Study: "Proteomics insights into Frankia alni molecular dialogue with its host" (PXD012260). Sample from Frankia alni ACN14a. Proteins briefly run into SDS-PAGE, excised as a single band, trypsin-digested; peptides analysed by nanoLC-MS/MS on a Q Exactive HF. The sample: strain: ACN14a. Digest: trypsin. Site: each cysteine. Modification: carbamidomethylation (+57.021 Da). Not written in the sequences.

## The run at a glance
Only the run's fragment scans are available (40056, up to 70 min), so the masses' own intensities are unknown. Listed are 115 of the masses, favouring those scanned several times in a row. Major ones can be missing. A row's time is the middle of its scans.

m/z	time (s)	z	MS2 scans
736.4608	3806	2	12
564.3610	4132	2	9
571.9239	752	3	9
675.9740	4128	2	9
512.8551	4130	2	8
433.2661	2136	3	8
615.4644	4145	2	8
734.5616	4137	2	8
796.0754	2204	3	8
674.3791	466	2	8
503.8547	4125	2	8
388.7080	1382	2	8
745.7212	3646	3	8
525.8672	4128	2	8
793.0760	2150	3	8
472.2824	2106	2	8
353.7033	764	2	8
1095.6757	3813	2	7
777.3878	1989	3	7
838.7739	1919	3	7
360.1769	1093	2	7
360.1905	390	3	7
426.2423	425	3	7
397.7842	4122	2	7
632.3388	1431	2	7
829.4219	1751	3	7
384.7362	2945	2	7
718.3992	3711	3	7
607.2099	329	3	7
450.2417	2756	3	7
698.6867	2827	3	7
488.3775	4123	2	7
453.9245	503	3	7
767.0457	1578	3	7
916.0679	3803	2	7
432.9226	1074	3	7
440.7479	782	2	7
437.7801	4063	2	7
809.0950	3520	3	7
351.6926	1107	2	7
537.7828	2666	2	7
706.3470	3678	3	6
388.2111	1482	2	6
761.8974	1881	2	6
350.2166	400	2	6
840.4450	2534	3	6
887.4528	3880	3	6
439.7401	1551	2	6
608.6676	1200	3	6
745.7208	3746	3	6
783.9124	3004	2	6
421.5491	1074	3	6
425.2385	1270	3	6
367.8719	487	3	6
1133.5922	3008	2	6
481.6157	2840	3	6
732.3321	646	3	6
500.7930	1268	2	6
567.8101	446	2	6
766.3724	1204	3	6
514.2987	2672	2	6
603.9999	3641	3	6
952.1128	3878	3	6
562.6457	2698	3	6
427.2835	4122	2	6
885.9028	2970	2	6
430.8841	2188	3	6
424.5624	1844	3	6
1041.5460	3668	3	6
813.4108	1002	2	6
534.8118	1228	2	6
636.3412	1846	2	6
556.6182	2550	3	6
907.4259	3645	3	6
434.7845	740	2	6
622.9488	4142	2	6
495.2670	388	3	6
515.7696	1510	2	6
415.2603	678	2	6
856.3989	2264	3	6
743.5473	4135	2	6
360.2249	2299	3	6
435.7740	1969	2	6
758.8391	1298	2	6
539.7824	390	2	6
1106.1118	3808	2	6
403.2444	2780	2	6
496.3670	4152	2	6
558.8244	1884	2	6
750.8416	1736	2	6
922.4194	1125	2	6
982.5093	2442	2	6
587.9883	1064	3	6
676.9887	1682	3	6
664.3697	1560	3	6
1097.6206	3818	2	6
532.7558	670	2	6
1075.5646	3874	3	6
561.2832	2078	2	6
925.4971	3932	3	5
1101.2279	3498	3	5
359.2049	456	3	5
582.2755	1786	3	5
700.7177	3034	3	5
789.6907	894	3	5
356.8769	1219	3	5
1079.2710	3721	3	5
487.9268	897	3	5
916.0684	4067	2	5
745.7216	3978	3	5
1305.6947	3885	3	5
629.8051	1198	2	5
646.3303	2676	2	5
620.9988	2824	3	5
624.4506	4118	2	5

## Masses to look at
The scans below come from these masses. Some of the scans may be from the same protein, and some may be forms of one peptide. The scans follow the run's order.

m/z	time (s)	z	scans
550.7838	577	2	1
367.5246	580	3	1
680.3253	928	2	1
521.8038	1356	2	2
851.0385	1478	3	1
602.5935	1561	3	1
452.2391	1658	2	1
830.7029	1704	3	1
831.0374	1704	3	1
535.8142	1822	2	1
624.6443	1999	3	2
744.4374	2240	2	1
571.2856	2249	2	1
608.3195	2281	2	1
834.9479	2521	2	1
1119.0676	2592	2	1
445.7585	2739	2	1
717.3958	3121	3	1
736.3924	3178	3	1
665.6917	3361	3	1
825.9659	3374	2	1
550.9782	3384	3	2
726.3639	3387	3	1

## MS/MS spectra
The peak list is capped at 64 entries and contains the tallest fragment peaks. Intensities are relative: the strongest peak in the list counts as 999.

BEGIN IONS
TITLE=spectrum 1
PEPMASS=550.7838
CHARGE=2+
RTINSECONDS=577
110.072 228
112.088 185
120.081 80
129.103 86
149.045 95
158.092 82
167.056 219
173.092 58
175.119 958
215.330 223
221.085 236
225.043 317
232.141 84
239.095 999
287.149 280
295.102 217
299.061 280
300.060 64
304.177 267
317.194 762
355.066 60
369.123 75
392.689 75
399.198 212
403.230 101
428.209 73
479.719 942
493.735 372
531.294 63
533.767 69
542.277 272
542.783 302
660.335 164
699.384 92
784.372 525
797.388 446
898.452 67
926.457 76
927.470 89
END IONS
Peak annotations:
110.072 H immonium
112.088 R-NH3 immonium
120.081 F immonium
158.092 y1-NH3
175.119 y1
287.149 b2-NH3
304.177 b2
317.194 y3
392.689 b6++
399.198 y7++
428.209 b7++
531.294 y5
542.277 p-NH3++
542.783 p-NH3++ isotope
660.335 y6
784.372 b6
797.388 y7
898.452 a8
926.457 b8
Peptide matches:
1) FRHEVDAAR (99%)
Source protein: non-specific serine/threonine protein kinase (FRAAL4415, Q0RHH0)

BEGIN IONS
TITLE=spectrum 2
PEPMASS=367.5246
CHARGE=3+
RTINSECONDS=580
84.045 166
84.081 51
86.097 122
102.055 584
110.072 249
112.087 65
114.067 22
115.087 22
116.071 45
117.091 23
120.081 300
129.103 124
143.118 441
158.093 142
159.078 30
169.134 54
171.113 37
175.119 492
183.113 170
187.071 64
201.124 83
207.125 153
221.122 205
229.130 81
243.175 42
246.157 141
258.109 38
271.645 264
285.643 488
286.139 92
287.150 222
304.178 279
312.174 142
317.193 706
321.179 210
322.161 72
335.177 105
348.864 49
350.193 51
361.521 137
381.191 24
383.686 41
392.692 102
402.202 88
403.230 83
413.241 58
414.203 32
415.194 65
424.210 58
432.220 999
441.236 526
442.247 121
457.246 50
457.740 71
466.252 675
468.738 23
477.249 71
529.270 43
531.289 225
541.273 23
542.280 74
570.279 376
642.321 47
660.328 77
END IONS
The same neutral mass as scan 1, in a different charge state and at about the same time. The peaks in common include scan 1's b2, b6++, y1, y3, y5 and y6.
Peak annotations:
84.045 E-H2O immonium
102.055 E immonium
110.072 H immonium
112.087 R-NH3 immonium
120.081 F immonium
158.093 y1-NH3
159.078 int(DA-CO)
175.119 y1
187.071 int(DA)
221.122 b3++
229.130 y2-NH3
246.157 y2
258.109 int(DAA)
285.643 b4++
286.139 int(VDA)
287.150 b2-NH3
304.178 b2
317.193 y3
335.177 b5++
361.521 p-H2O+++
383.686 b6-H2O++
392.692 b6++
413.241 a3
415.194 y4-NH3
424.210 b3-NH3
432.220 y4
441.236 b3
468.738 y8-NH3++
477.249 y8++
531.289 y5
542.280 a4
570.279 b4
642.321 y6-H2O
660.328 y6
Peptide matches:
1) FRHEVDAAR (99%)
Source protein: non-specific serine/threonine protein kinase (FRAAL4415, Q0RHH0)

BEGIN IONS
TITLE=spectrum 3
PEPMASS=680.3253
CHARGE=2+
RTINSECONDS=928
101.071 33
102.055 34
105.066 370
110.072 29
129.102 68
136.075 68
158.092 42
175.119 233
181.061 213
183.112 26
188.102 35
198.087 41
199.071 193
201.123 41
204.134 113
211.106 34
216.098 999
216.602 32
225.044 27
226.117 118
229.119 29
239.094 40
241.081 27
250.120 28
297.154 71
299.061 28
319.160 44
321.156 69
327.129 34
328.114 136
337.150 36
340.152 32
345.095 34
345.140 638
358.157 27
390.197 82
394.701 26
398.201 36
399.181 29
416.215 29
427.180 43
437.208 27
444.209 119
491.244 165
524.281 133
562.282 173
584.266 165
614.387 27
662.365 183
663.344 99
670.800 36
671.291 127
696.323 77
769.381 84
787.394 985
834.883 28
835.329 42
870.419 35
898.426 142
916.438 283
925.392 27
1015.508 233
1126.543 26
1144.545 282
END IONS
Peak annotations:
101.071 Q immonium
102.055 E immonium
129.102 y1-H2O
188.102 a2
198.087 b2-H2O
199.071 b2-NH3
201.123 int(EV-CO)
204.134 y2
211.106 int(EV-H2O)
216.098 b2
226.117 int(PQ)
229.119 int(EV)
297.154 int(PQA)
319.160 y3
327.129 b3-H2O
328.114 b3-NH3
345.140 b3
390.197 y4
398.201 int(PQAT)
416.215 a4
427.180 b4-NH3
444.209 b4
491.244 y5
562.282 y6
584.266 int(PQATAD)
769.381 y8-H2O
787.394 y8
898.426 y9-H2O
916.438 y9
1015.508 y10
1126.543 y11-H2O
1144.545 y11
Peptide matches:
1) SQEVEPQATADGK (99%)
Source protein: Uncharacterized protein (FRAAL0837, Q0RSF7)

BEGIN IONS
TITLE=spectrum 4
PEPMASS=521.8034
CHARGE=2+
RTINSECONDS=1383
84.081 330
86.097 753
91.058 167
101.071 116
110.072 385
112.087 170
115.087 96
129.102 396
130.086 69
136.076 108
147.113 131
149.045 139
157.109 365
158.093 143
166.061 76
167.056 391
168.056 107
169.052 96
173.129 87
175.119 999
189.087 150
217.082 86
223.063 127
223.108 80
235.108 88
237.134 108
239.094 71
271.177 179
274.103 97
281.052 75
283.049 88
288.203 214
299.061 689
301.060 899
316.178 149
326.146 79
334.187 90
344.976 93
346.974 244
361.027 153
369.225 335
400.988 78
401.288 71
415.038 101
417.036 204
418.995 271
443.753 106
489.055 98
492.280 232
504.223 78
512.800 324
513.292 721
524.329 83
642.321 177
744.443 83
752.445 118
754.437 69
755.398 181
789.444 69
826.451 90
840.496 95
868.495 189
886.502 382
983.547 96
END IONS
Peak annotations:
86.097 L/I immonium
112.087 R-NH3 immonium
157.109 y1-H2O
158.093 y1-NH3
175.119 y1
237.134 b2-NH3
271.177 y2-NH3
288.203 y2
401.288 y3
443.753 y8++
512.800 p-H2O++
513.292 p-NH3++
642.321 b6
755.398 b7
789.444 y7
840.496 a8
868.495 b8
886.502 y8
Peptide matches:
1) RPTASELLR (99%)
Source protein: non-specific serine/threonine protein kinase (FRAAL4415, Q0RHH0)

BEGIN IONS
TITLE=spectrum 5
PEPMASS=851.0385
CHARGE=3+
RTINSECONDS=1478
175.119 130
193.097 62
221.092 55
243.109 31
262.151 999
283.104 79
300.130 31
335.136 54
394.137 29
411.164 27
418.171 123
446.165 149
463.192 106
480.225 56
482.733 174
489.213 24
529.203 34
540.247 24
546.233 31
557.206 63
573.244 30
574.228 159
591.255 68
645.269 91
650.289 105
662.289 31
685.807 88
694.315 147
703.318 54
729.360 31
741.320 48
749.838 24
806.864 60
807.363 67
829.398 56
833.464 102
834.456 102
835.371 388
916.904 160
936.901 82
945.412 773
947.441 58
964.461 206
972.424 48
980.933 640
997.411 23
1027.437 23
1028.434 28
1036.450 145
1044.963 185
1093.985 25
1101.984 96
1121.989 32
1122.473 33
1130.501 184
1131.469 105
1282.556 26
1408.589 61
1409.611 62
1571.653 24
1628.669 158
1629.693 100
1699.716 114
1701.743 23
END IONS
Peak annotations:
175.119 y1
193.097 int(GY-CO)
221.092 int(GY)
243.109 int(NQ)
262.151 y2
300.130 int(GNQ)
335.136 int(YGN)
446.165 b5-NH3
463.192 b5
482.733 y8++
540.247 y4
573.244 b6-H2O
574.228 b6-NH3
591.255 b6
645.269 b7-NH3
650.289 y11++
662.289 b7
685.807 y12++
694.315 y6
741.320 y13-NH3++
749.838 y13++
806.864 y14++
807.363 y14++ isotope
835.371 y15++
916.904 y16++
936.901 y17-NH3++
945.412 y17++
947.441 y8-NH3
964.461 y8
972.424 y18-NH3++
980.933 y18++
1036.450 y19-NH3++
1044.963 y19++
1101.984 y20++
1121.989 y21-NH3++
1130.501 y21++
1282.556 y11-NH3
Peptide matches:
1) AGYGNQAGYGNQAGYDNRPGYDSR (99%)
Source protein: non-specific serine/threonine protein kinase (FRAAL4415, Q0RHH0)

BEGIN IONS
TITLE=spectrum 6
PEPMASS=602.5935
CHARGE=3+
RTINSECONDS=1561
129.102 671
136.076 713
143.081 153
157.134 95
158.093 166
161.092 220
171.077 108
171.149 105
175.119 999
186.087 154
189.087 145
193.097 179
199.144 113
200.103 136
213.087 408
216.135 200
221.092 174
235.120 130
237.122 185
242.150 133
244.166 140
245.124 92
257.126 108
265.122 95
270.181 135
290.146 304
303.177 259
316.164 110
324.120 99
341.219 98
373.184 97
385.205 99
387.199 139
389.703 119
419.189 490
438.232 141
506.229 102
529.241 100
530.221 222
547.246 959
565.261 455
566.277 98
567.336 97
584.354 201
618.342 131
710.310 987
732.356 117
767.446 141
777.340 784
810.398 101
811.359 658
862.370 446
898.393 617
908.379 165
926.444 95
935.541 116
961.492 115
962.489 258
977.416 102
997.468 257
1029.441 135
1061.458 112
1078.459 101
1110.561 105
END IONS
Peak annotations:
136.076 Y immonium
158.093 y1-NH3
161.092 int(ST-CO)
171.077 int(ST-H2O)
175.119 y1
189.087 int(ST)
193.097 int(GY-CO)
213.087 int(PD)
216.135 b2
221.092 int(GY)
265.122 y4-H2O++
290.146 y2
419.189 y3
529.241 y4-H2O
530.221 y4-NH3
547.246 y4
565.261 b5
710.310 y5
777.340 b7
811.359 y6
898.393 y7
908.379 b8
1029.441 y8
1078.459 b10-H2O
Peptide matches:
1) SKGYEPDMSTYQEDR (99%)
Source protein: non-specific serine/threonine protein kinase (FRAAL4415, Q0RHH0)

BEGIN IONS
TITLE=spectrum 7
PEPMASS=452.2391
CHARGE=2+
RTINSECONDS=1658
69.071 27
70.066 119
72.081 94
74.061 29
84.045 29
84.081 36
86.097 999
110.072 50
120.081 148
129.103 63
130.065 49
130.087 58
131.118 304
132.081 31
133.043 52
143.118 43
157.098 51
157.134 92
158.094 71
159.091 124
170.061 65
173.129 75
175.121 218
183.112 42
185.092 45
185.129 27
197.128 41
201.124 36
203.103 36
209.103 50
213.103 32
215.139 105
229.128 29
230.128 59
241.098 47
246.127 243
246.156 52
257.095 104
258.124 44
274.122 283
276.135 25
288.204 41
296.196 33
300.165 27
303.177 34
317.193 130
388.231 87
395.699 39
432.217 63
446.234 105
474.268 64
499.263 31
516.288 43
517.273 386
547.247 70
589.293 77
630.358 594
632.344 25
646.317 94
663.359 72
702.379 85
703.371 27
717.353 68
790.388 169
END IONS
Peak annotations:
84.045 E-H2O immonium
86.097 L/I immonium
133.043 C(cam) immonium
157.134 int(LA-CO)
158.094 y1-NH3
175.121 y1
185.129 int(LA)
229.128 y2-NH3
246.127 a2
246.156 y2
274.122 b2
300.165 y3-NH3
317.193 y3
395.699 y7++
446.234 y4
499.263 y5-H2O
517.273 y5
630.358 y6
790.388 y7
Peptide matches:
1) ICLAEAAR (99%)
Source protein: 3-hydroxyisobutyrate dehydrogenase (mmsB, Q0RCX7)
Probably mixed in: WAVDEGAR, charge 2, m/z 452.22; its peaks: b2 258.124, y3 303.177, y4 432.217, y5 547.247, y6 646.317, y7 717.353

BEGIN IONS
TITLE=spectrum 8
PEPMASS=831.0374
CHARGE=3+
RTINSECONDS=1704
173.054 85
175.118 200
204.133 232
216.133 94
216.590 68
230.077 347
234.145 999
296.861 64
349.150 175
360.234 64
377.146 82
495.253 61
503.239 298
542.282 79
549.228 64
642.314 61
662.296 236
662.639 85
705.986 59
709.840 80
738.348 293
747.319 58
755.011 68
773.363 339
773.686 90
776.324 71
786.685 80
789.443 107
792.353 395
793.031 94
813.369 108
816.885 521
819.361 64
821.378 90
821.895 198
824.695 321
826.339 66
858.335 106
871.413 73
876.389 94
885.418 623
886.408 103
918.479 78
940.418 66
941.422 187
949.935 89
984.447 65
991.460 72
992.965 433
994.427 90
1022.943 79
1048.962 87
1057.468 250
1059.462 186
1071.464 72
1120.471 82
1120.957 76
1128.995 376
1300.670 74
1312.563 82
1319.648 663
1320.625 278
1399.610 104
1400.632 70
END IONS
Peak annotations:
173.054 b2
216.133 y2-H2O
230.077 b3
234.145 y2
349.150 a4
377.146 b4
503.239 y5
773.363 y15++
792.353 y23+++
816.885 y16++
824.695 p-H2O+++
858.335 b8
885.418 y17++
886.408 b17++
984.447 y19-NH3++
992.965 y19++
994.427 b19++
1022.943 b20++
1048.962 y20-NH3++
1057.468 y20++
1059.462 y10
1071.464 b21++
1120.471 b22-NH3++
1128.995 b22++
Peptide matches:
1) DGGFESQHSGSVSRPWGSEGPDSK with an M+1 precursor (99%)
Source protein: Uncharacterized protein (FRAAL0837, Q0RSF7)

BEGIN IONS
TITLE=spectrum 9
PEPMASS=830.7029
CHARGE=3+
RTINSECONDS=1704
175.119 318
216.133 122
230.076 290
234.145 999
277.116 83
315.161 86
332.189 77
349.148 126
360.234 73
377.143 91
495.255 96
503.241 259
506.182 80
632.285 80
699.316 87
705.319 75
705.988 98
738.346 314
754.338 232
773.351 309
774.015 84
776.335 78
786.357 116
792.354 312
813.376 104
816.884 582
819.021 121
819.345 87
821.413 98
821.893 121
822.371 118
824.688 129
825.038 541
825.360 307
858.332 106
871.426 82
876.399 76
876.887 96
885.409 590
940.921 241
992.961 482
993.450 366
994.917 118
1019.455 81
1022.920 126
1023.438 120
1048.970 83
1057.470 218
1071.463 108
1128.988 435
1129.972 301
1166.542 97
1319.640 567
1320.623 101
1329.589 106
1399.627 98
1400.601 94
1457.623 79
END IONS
Peak annotations:
216.133 y2-H2O
230.076 b3
234.145 y2
277.116 int(FE)
349.148 a4
377.143 b4
503.241 y5
506.182 b5
632.285 y6
754.338 y21+++
773.351 y15++
776.335 y8
792.354 y23+++
816.884 y16++
824.688 p-H2O+++
825.038 p-NH3+++
858.332 b8
876.399 y17-H2O++
876.887 y17-NH3++
885.409 y17++
940.921 y18-NH3++
992.961 y19++
1022.920 b20++
1048.970 y20-NH3++
1057.470 y20++
1071.463 b21++
1128.988 b22++
Peptide matches:
1) DGGFESQHSGSVSRPWGSEGPDSK (90%)
Source protein: Uncharacterized protein (FRAAL0837, Q0RSF7)

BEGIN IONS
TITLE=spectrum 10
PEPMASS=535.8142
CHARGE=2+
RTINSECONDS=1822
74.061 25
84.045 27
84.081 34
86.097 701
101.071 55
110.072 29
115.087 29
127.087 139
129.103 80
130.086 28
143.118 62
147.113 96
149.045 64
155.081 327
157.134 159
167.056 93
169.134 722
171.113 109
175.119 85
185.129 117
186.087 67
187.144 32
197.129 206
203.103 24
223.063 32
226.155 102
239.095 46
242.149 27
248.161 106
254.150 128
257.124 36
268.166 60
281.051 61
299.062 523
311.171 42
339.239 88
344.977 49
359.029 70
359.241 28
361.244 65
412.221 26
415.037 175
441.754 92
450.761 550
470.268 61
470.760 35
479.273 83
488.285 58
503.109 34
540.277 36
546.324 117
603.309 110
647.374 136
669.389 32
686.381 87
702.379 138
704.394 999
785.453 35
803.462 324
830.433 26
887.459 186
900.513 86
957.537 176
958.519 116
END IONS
Peak annotations:
74.061 T immonium
84.045 Q-NH3 immonium
84.081 K-NH3 immonium
86.097 L/I immonium
101.071 Q immonium
127.087 int(GP-CO)
129.103 y1-H2O
130.086 y1-NH3
143.118 a2
147.113 y1
155.081 int(GP)
169.134 int(PV-CO)
171.113 b2
186.087 int(GQ)
197.129 int(PV)
248.161 y2
254.150 int(GPV)
268.166 b3
311.171 int(GPVG)
361.244 y3
412.221 int(PVGTG)
441.754 y9-H2O++
450.761 y9++
470.268 y10-H2O++
470.760 y10-NH3++
479.273 y10++
540.277 int(PVGTGQ)
546.324 y5
647.374 y6
686.381 y7-H2O
704.394 y7
785.453 y8-H2O
803.462 y8
900.513 y9
957.537 y10
Peptide matches:
1) IGPVGTGQLTK (99%)
Source protein: 3-hydroxyisobutyrate dehydrogenase (mmsB, Q0RCX7)
Probably mixed in: LAGQVDELAR, charge 2, m/z 536.29; its peaks: y1 175.119, b2 185.129, b3 242.149, y3 359.241, y4 488.285, y5 603.309, y6 702.379, y7 830.433, y8 887.459

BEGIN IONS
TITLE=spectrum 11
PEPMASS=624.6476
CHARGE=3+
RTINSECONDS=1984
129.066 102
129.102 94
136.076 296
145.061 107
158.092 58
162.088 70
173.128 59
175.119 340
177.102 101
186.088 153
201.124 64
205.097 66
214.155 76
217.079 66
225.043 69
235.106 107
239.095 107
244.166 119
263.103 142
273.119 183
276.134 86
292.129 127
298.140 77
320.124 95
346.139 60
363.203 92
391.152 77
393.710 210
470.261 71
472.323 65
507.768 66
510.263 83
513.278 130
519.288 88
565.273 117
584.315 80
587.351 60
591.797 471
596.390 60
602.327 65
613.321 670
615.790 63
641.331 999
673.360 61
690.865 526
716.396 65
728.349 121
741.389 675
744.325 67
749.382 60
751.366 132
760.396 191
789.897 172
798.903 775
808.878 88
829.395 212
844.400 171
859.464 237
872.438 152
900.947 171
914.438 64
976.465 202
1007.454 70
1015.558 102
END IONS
Peak annotations:
129.066 b2
136.076 Y immonium
158.092 y1-NH3
173.128 int(TV-CO)
175.119 y1
177.102 int(GF-CO)
201.124 int(TV)
205.097 int(GF)
235.106 int(FD-CO)
263.103 int(FD)
276.134 b3
320.124 int(GFD)
510.263 y9++
519.288 y5
591.797 y10++
641.331 y11++
690.865 y12++
741.389 y13++
749.382 y7
789.897 y14-H2O++
798.903 y14++
872.438 y15++
900.947 y16++
Peptide matches:
1) AGFDTVVYNRTETTAAR (99%)
Source protein: 3-hydroxyisobutyrate dehydrogenase (mmsB, Q0RCX7)
Probably mixed in: SGQFTDPFGHR, charge 2, m/z 624.79; its peaks: b2 145.061, b3 273.119, y5 613.321, y6 728.349, y7 829.395, y8 976.465

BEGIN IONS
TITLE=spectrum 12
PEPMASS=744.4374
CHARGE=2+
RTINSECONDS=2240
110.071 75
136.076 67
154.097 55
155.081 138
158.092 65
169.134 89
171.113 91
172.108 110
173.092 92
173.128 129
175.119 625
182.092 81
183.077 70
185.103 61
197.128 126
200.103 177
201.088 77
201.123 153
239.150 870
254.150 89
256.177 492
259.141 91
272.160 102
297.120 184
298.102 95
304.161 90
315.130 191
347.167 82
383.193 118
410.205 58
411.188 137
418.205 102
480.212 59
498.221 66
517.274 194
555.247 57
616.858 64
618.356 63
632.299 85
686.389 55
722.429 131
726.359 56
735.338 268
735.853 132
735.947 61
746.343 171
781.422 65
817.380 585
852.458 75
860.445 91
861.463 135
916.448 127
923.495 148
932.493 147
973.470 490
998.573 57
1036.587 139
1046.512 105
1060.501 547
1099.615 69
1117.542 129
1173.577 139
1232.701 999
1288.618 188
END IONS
Peak annotations:
136.076 Y immonium
158.092 y1-NH3
175.119 y1
239.150 b2-NH3
256.177 b2
259.141 y2-NH3
616.858 y12++
618.356 y6
686.389 y13-NH3++
781.422 y7
852.458 y8
923.495 y9
998.573 b10
1036.587 y10
1099.615 b11
1232.701 y12
Peptide matches:
1) VRPVLAAYGATITR (99%)
Source protein: 3-hydroxyisobutyrate dehydrogenase (mmsB, Q0RCX7)
Probably mixed in: QADLSGVANDVAGDR, charge 2, m/z 744.35; its peaks: b2 200.103, b3 315.130, y3 347.167, y4 418.205, y5 517.274, y6 632.299, y7 746.343, y8 817.380, y9 916.448, y10 973.470, y11 1060.501, y13 1288.618

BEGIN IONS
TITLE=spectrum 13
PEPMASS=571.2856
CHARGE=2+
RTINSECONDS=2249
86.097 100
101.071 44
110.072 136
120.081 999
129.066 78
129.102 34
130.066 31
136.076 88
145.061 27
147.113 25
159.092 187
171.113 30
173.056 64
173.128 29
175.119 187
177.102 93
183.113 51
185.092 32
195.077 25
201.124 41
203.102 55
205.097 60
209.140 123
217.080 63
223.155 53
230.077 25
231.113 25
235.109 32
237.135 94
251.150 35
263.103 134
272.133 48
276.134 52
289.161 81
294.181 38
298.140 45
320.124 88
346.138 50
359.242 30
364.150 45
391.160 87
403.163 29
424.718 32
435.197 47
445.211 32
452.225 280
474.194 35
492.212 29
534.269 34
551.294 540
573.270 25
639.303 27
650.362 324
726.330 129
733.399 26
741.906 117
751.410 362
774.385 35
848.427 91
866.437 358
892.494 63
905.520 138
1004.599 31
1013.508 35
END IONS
Against scan 11, the neutral mass is about 730.36 Da lighter. Shared peaks include scan 11's b2, b3 and y1.
Peak annotations:
101.071 a2
120.081 F immonium
129.066 b2
136.076 Y immonium
173.128 int(TV-CO)
175.119 y1
177.102 int(GF-CO)
183.113 int(TV-H2O)
201.124 int(TV)
205.097 int(GF)
217.080 int(DT)
235.109 int(FD-CO)
263.103 int(FD)
272.133 y2-NH3
276.134 b3
289.161 y2
320.124 int(GFD)
346.138 int(FDT-H2O)
364.150 int(FDT)
391.160 b4
424.718 y7-H2O++
435.197 y3-NH3
452.225 y3
474.194 b5-H2O
492.212 b5
534.269 y4-NH3
551.294 y4
573.270 b6-H2O
650.362 y5
733.399 y6-H2O
751.410 y6
848.427 y7-H2O
866.437 y7
1013.508 y8
Peptide matches:
1) AGFDTVVYNR (99%)
Source protein: 3-hydroxyisobutyrate dehydrogenase (mmsB, Q0RCX7)

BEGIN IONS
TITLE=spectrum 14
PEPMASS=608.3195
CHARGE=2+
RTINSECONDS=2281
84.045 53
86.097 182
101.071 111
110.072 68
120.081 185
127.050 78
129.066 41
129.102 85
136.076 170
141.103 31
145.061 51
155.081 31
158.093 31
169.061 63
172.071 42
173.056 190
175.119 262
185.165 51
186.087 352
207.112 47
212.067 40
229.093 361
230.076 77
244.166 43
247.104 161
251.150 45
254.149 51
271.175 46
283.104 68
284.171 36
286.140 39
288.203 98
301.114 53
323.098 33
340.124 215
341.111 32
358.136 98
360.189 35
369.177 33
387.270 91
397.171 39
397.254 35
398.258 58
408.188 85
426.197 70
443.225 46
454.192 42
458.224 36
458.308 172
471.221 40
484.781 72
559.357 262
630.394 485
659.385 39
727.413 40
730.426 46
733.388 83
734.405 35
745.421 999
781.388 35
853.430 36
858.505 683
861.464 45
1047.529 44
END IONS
Peak annotations:
84.045 Q-NH3 immonium
86.097 L/I immonium
101.071 Q immonium
145.061 a2
158.093 y1-NH3
173.056 b2
175.119 y1
186.087 int(GQ)
212.067 b3-H2O
230.076 b3
271.175 y2-NH3
288.203 y2
301.114 int(DGQ)
340.124 b4-H2O
341.111 b4-NH3
358.136 b4
387.270 y3
443.225 a5
454.192 b5-NH3
458.308 y4
471.221 b5
484.781 y9-H2O++
559.357 y5
630.394 y6
727.413 y7-H2O
745.421 y7
858.505 y8
Peptide matches:
1) GDGQLDATAVIR (99%)
Source protein: 3-hydroxyisobutyrate dehydrogenase (mmsB, Q0RCX7)

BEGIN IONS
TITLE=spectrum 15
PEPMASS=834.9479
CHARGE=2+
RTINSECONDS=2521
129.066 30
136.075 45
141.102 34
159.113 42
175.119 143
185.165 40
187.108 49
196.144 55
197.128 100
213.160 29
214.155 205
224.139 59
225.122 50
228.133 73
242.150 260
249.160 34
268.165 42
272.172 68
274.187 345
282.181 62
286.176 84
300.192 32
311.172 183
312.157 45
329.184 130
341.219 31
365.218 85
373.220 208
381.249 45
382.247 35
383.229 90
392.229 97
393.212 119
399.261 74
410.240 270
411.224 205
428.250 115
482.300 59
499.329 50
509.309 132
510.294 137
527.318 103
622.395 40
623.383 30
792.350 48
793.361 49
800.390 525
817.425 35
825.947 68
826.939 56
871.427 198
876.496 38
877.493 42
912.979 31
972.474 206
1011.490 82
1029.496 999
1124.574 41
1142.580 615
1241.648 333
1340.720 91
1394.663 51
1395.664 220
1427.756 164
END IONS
Peak annotations:
159.113 int(SV-CO)
175.119 y1
185.165 int(VI-CO)
187.108 int(SV)
213.160 int(VI)
214.155 a2
224.139 b2-H2O
225.122 b2-NH3
242.150 b2
268.165 int(SVV-H2O)
272.172 y2
282.181 int(LSV-H2O)
286.176 int(SVV)
300.192 int(LSV)
311.172 b3-H2O
312.157 b3-NH3
329.184 b3
373.220 y3
399.261 int(LSVV)
410.240 b4-H2O
411.224 b4-NH3
428.250 b4
509.309 b5-H2O
510.294 b5-NH3
527.318 b5
622.395 b6-H2O
623.383 b6-NH3
800.390 y8
825.947 p-H2O++
871.427 y9
972.474 y10
1011.490 y11-H2O
1029.496 y11
1124.574 y12-H2O
1142.580 y12
1241.648 y13
1340.720 y14
1427.756 y15
Peptide matches:
1) QLSVVIGTAPASGDTPR (99%)
Source protein: non-specific serine/threonine protein kinase (FRAAL4415, Q0RHH0)

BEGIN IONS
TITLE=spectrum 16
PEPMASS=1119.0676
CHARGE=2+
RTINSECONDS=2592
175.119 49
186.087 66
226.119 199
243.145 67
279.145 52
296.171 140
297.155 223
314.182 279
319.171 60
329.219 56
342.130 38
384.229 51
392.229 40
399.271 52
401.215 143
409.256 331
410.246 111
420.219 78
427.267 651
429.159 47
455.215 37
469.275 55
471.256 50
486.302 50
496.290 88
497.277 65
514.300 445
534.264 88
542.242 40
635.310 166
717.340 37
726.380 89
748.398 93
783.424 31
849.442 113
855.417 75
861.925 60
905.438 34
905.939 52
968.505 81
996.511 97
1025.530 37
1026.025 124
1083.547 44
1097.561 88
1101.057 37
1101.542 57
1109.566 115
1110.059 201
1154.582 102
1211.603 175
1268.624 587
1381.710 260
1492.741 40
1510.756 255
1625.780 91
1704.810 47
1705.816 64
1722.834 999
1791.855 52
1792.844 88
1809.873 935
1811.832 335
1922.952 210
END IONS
Peak annotations: no ion series assigned
Peptide matches: unidentified
Some peaks fit a peptide that may have been co-isolated: ANKISPDELGGGTFTLTNTGSR, charge 2, m/z 1118.56; its peaks: y1 175.119, b2 186.087, b3 314.182, y3 319.171, y4 420.219, b4 427.267, b5 514.300, y5 534.264, y6 635.310, b7 726.380, y7 748.398, y8 849.442, b8 855.417, b9 968.505, y9 996.511, b10 1025.530, y10 1097.561, y11 1154.582, y12 1211.603, y13 1268.624, y14 1381.710, y15 1510.756, y16 1625.780, y17 1722.834, y18 1809.873, y19 1922.952

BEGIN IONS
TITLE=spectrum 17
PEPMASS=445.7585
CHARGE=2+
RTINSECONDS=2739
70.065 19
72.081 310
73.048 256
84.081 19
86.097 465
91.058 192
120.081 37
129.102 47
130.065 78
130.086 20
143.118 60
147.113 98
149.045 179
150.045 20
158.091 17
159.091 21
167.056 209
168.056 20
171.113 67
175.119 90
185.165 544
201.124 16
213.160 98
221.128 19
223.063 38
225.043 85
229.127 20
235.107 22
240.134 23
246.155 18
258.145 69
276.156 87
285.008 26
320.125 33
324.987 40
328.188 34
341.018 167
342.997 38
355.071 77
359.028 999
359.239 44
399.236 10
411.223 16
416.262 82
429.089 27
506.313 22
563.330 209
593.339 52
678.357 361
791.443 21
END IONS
Peak annotations:
72.081 V immonium
86.097 L/I immonium
120.081 F immonium
143.118 int(GI-CO)
158.091 y1-NH3
171.113 int(GI)
175.119 y1
185.165 a2
213.160 b2
229.127 y2-NH3
246.155 y2
320.125 int(DFG)
328.188 b3
359.239 y3
399.236 y4-NH3
416.262 y4
563.330 y5
678.357 y6
791.443 y7
Peptide matches:
1) VIDFGIAR (50%)
2) VIDFGLAR (50%)
Source protein: non-specific serine/threonine protein kinase (FRAAL4415, Q0RHH0)

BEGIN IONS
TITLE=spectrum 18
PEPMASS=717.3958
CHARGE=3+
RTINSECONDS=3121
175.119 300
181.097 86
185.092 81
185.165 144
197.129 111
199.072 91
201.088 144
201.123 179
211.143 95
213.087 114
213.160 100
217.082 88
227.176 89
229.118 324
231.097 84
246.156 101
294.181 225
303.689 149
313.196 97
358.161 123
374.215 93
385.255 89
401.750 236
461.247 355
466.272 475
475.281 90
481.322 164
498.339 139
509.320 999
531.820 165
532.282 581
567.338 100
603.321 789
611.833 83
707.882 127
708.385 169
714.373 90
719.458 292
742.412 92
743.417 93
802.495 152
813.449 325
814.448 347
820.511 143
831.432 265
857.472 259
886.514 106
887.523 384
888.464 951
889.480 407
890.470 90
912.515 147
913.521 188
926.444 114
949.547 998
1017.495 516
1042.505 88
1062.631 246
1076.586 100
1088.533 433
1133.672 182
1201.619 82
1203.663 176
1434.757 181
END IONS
Peak annotations:
175.119 y1
197.129 int(VP)
201.088 int(AE)
201.123 int(DL-CO)
211.143 int(PL)
213.087 int(TE-H2O)
229.118 int(DL)
231.097 int(TE)
246.156 y2
294.181 int(PVP)
303.689 b6++
313.196 b3
374.215 y3
401.750 b8-H2O++
461.247 y4
466.272 b9-H2O++
475.281 b9++
481.322 a5
509.320 b5
531.820 b10++
532.282 y5
567.338 b11++
603.321 y6
719.458 b7
802.495 b8-H2O
820.511 b8
831.432 y8
949.547 b9
1017.495 y10
1062.631 b10
1088.533 y11
1133.672 b11
1201.619 y12
1434.757 b14
Peptide matches:
1) RGVPVPLTELAEGDLAASQAR (90%)
Source protein: 3-hydroxyisobutyrate dehydrogenase (mmsB, Q0RCX7)

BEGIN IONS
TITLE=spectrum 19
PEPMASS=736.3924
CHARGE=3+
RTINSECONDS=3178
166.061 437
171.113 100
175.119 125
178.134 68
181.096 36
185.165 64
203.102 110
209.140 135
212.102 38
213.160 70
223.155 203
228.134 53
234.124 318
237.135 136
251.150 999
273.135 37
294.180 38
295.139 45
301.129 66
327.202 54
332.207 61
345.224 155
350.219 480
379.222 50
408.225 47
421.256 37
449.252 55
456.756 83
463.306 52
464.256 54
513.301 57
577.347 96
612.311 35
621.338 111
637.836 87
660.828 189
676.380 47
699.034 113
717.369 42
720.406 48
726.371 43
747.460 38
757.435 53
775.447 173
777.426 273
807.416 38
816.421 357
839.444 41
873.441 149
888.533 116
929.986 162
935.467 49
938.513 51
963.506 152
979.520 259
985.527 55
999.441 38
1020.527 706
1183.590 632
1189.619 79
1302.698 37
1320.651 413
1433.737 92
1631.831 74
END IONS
Peak annotations:
171.113 b2
985.527 y10
1189.619 y12
1302.698 y13
Peptide matches:
1) IGAGGMGVVYLGFGDDGKPVAVK (60%)
Source protein: non-specific serine/threonine protein kinase (FRAAL4415, Q0RHH0), if the peptide is right

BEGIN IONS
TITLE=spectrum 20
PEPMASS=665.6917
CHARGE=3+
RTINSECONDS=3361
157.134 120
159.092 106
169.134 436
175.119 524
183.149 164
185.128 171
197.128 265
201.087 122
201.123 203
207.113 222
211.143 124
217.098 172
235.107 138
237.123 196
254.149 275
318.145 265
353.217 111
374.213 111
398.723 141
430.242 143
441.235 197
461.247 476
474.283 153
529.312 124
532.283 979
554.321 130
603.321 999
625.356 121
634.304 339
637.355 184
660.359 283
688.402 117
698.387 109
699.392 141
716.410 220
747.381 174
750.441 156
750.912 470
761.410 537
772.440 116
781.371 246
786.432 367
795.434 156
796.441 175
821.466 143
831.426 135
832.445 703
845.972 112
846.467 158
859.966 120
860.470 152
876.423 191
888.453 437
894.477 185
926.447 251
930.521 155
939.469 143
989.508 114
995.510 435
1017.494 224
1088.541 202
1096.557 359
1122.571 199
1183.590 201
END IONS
Peak annotations:
175.119 y1
254.149 b3
353.217 b4
374.213 y3
441.235 int(PLTE)
461.247 y4
532.283 y5
554.321 int(PLTEL)
603.321 y6
625.356 int(PLTELA)
637.355 int(PVPLTE)
698.387 y7-H2O
699.392 y7-H2O isotope
716.410 y7
831.426 y8
888.453 y9
1017.494 y10
1088.541 y11
Peptide matches:
1) GVPVPLTELAEGDLAASQAR with an M+1 precursor (99%)
Source protein: 3-hydroxyisobutyrate dehydrogenase (mmsB, Q0RCX7)

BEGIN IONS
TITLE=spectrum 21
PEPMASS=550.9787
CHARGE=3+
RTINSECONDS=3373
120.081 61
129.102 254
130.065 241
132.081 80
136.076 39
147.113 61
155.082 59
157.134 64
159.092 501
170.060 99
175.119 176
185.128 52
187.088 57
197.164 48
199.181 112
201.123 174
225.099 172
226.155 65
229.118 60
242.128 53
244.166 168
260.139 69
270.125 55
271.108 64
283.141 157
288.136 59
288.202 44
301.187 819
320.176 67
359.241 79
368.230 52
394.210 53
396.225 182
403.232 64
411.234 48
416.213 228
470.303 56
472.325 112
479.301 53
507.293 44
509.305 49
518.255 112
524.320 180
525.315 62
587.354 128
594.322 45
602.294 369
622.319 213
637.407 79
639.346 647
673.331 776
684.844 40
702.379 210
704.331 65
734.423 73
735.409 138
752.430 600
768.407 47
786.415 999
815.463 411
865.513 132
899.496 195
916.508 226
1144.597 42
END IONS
Peak annotations:
129.102 y1-H2O
147.113 y1
155.082 int(GP)
157.134 int(LA-CO)
159.092 W immonium
185.128 int(LA)
201.123 a2
226.155 y2-H2O
229.118 b2
244.166 y2
283.141 int(PAN)
301.187 y3
320.176 b6++
396.225 int(PANI)
411.234 int(KPAN)
416.213 y4
507.293 b5-H2O
509.305 int(PANIL)
602.294 y5
622.319 b6-NH3
639.346 b6
673.331 y6
734.423 b7-H2O
735.409 b7-NH3
752.430 b7
768.407 y7-H2O
786.415 y7
865.513 b8
899.496 y8
Peptide matches:
1) DLKPANILLAWDGPK (99%)
Source protein: non-specific serine/threonine protein kinase (FRAAL4415, Q0RHH0)
Probably mixed in: WTLDDLALR, charge 2, m/z 551.80; its peaks: y1 175.119, b2 288.136, y2 288.202, y3 359.241, y4 472.325, y5 587.354, y6 702.379, y7 815.463, y8 916.508

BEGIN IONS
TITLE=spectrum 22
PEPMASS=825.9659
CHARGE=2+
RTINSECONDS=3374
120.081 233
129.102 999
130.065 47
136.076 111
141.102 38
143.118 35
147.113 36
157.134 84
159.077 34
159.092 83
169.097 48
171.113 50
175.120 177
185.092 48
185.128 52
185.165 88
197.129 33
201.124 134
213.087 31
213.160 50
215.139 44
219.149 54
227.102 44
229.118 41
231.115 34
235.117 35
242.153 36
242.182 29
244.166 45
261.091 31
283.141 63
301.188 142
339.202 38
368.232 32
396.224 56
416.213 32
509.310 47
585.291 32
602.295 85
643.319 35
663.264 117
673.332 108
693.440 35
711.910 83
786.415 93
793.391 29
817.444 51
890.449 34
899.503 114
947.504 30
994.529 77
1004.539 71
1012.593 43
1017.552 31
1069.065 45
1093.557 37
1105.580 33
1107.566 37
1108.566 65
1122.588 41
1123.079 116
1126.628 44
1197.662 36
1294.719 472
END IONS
The same neutral mass as scan 21, at another charge and at about the same time. The peaks in common include that scan's y1, y2, y3, y4, y5, y6, y7 and y8.
Peak annotations:
129.102 y1-H2O
147.113 y1
159.092 W immonium
201.124 a2
229.118 b2
244.166 y2
283.141 int(PAN)
301.188 y3
339.202 b3-H2O
396.224 int(PANI)
416.213 y4
509.310 int(PANIL)
602.295 y5
673.332 y6
711.910 y13++
786.415 y7
899.503 y8
1012.593 y9
1126.628 y10
1197.662 y11
1294.719 y12
Peptide matches:
1) DLKPANILLAWDGPK (99%)
Source protein: non-specific serine/threonine protein kinase (FRAAL4415, Q0RHH0)

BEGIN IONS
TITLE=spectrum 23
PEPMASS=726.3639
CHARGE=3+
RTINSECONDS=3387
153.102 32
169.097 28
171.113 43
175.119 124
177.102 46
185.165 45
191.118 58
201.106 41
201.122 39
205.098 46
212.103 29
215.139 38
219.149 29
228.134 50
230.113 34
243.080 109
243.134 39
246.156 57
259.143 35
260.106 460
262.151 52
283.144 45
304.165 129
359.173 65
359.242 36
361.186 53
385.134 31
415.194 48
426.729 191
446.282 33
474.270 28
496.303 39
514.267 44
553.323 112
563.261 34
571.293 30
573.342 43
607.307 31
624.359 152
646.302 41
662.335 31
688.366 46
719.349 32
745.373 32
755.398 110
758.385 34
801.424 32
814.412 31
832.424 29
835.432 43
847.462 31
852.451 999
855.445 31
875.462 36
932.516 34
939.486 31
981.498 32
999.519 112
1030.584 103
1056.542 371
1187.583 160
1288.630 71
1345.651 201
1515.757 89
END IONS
Peak annotations:
171.113 int(GL)
175.119 y1
177.102 int(GF-CO)
205.098 int(GF)
228.134 int(QV)
243.080 b2-NH3
246.156 y2
260.106 b2
304.165 int(VGF)
359.173 b3
359.242 y3
361.186 int(GFVG)
426.729 y8++
496.303 y4
553.323 y5
563.261 b5
607.307 int(PMAGHL)
624.359 y6
662.335 b6
719.349 b7
755.398 y7
758.385 y15++
835.432 y8-NH3
852.451 y8
999.519 y9
1056.542 y10
1187.583 y11
1288.630 y12
1345.651 y13
1515.757 y15
Peptide matches:
1) MQVGFVGLGTMGFPMAGHLAR (99%)
Source protein: 3-hydroxyisobutyrate dehydrogenase (mmsB, Q0RCX7)

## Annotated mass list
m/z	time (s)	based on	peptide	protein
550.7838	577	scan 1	FRHEVDAAR	non-specific serine/threonine protein kinase (Q0RHH0)
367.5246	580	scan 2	FRHEVDAAR	non-specific serine/threonine protein kinase (Q0RHH0)
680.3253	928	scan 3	SQEVEPQATADGK	Uncharacterized protein (Q0RSF7)
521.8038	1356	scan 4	RPTASELLR	non-specific serine/threonine protein kinase (Q0RHH0)
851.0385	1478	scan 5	AGYGNQAGYGNQAGYDNRPGYDSR	non-specific serine/threonine protein kinase (Q0RHH0)
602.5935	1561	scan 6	SKGYEPDMSTYQEDR	non-specific serine/threonine protein kinase (Q0RHH0)
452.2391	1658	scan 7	ICLAEAAR	mmsB
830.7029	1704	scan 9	DGGFESQHSGSVSRPWGSEGPDSK	Uncharacterized protein (Q0RSF7)
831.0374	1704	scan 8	DGGFESQHSGSVSRPWGSEGPDSK with an M+1 precursor	Uncharacterized protein (Q0RSF7)
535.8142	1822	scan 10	IGPVGTGQLTK	mmsB
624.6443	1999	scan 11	AGFDTVVYNRTETTAAR	mmsB
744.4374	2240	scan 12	VRPVLAAYGATITR	mmsB
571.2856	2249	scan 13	AGFDTVVYNR	mmsB
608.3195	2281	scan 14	GDGQLDATAVIR	mmsB
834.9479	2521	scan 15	QLSVVIGTAPASGDTPR	non-specific serine/threonine protein kinase (Q0RHH0)
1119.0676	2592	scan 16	unlabelled	-
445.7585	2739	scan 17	VIDFGIAR (I or L uncertain)	non-specific serine/threonine protein kinase (Q0RHH0)
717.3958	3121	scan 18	RGVPVPLTELAEGDLAASQAR	mmsB
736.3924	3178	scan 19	IGAGGMGVVYLGFGDDGKPVAVK (uncertain)	non-specific serine/threonine protein kinase (Q0RHH0), if the peptide is right
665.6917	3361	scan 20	GVPVPLTELAEGDLAASQAR with an M+1 precursor	mmsB
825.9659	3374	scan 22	DLKPANILLAWDGPK	non-specific serine/threonine protein kinase (Q0RHH0)
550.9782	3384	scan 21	DLKPANILLAWDGPK	non-specific serine/threonine protein kinase (Q0RHH0)
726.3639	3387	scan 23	MQVGFVGLGTMGFPMAGHLAR	mmsB

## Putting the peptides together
- Scans 1, 2, 4, 5, 6, 15, 17, 21 and 22: 7 peptides of non-specific serine/threonine protein kinase (FRAAL4415, Q0RHH0). These scans cover residues 60-68, 138-160, 254-262, 344-367 and 540-571 of its 654 residues. Scan 19 may belong here too.
- Scans 3, 8 and 9: 2 peptides of Uncharacterized protein (FRAAL0837, Q0RSF7). These scans cover residues 3-26 and 233-245 of its 348 residues.
- Scans 7, 10, 11, 12, 13, 14, 18, 20 and 23: 9 peptides of 3-hydroxyisobutyrate dehydrogenase (mmsB, Q0RCX7). These scans cover residues 1-38, 147-171 and 243-283 of its 313 residues.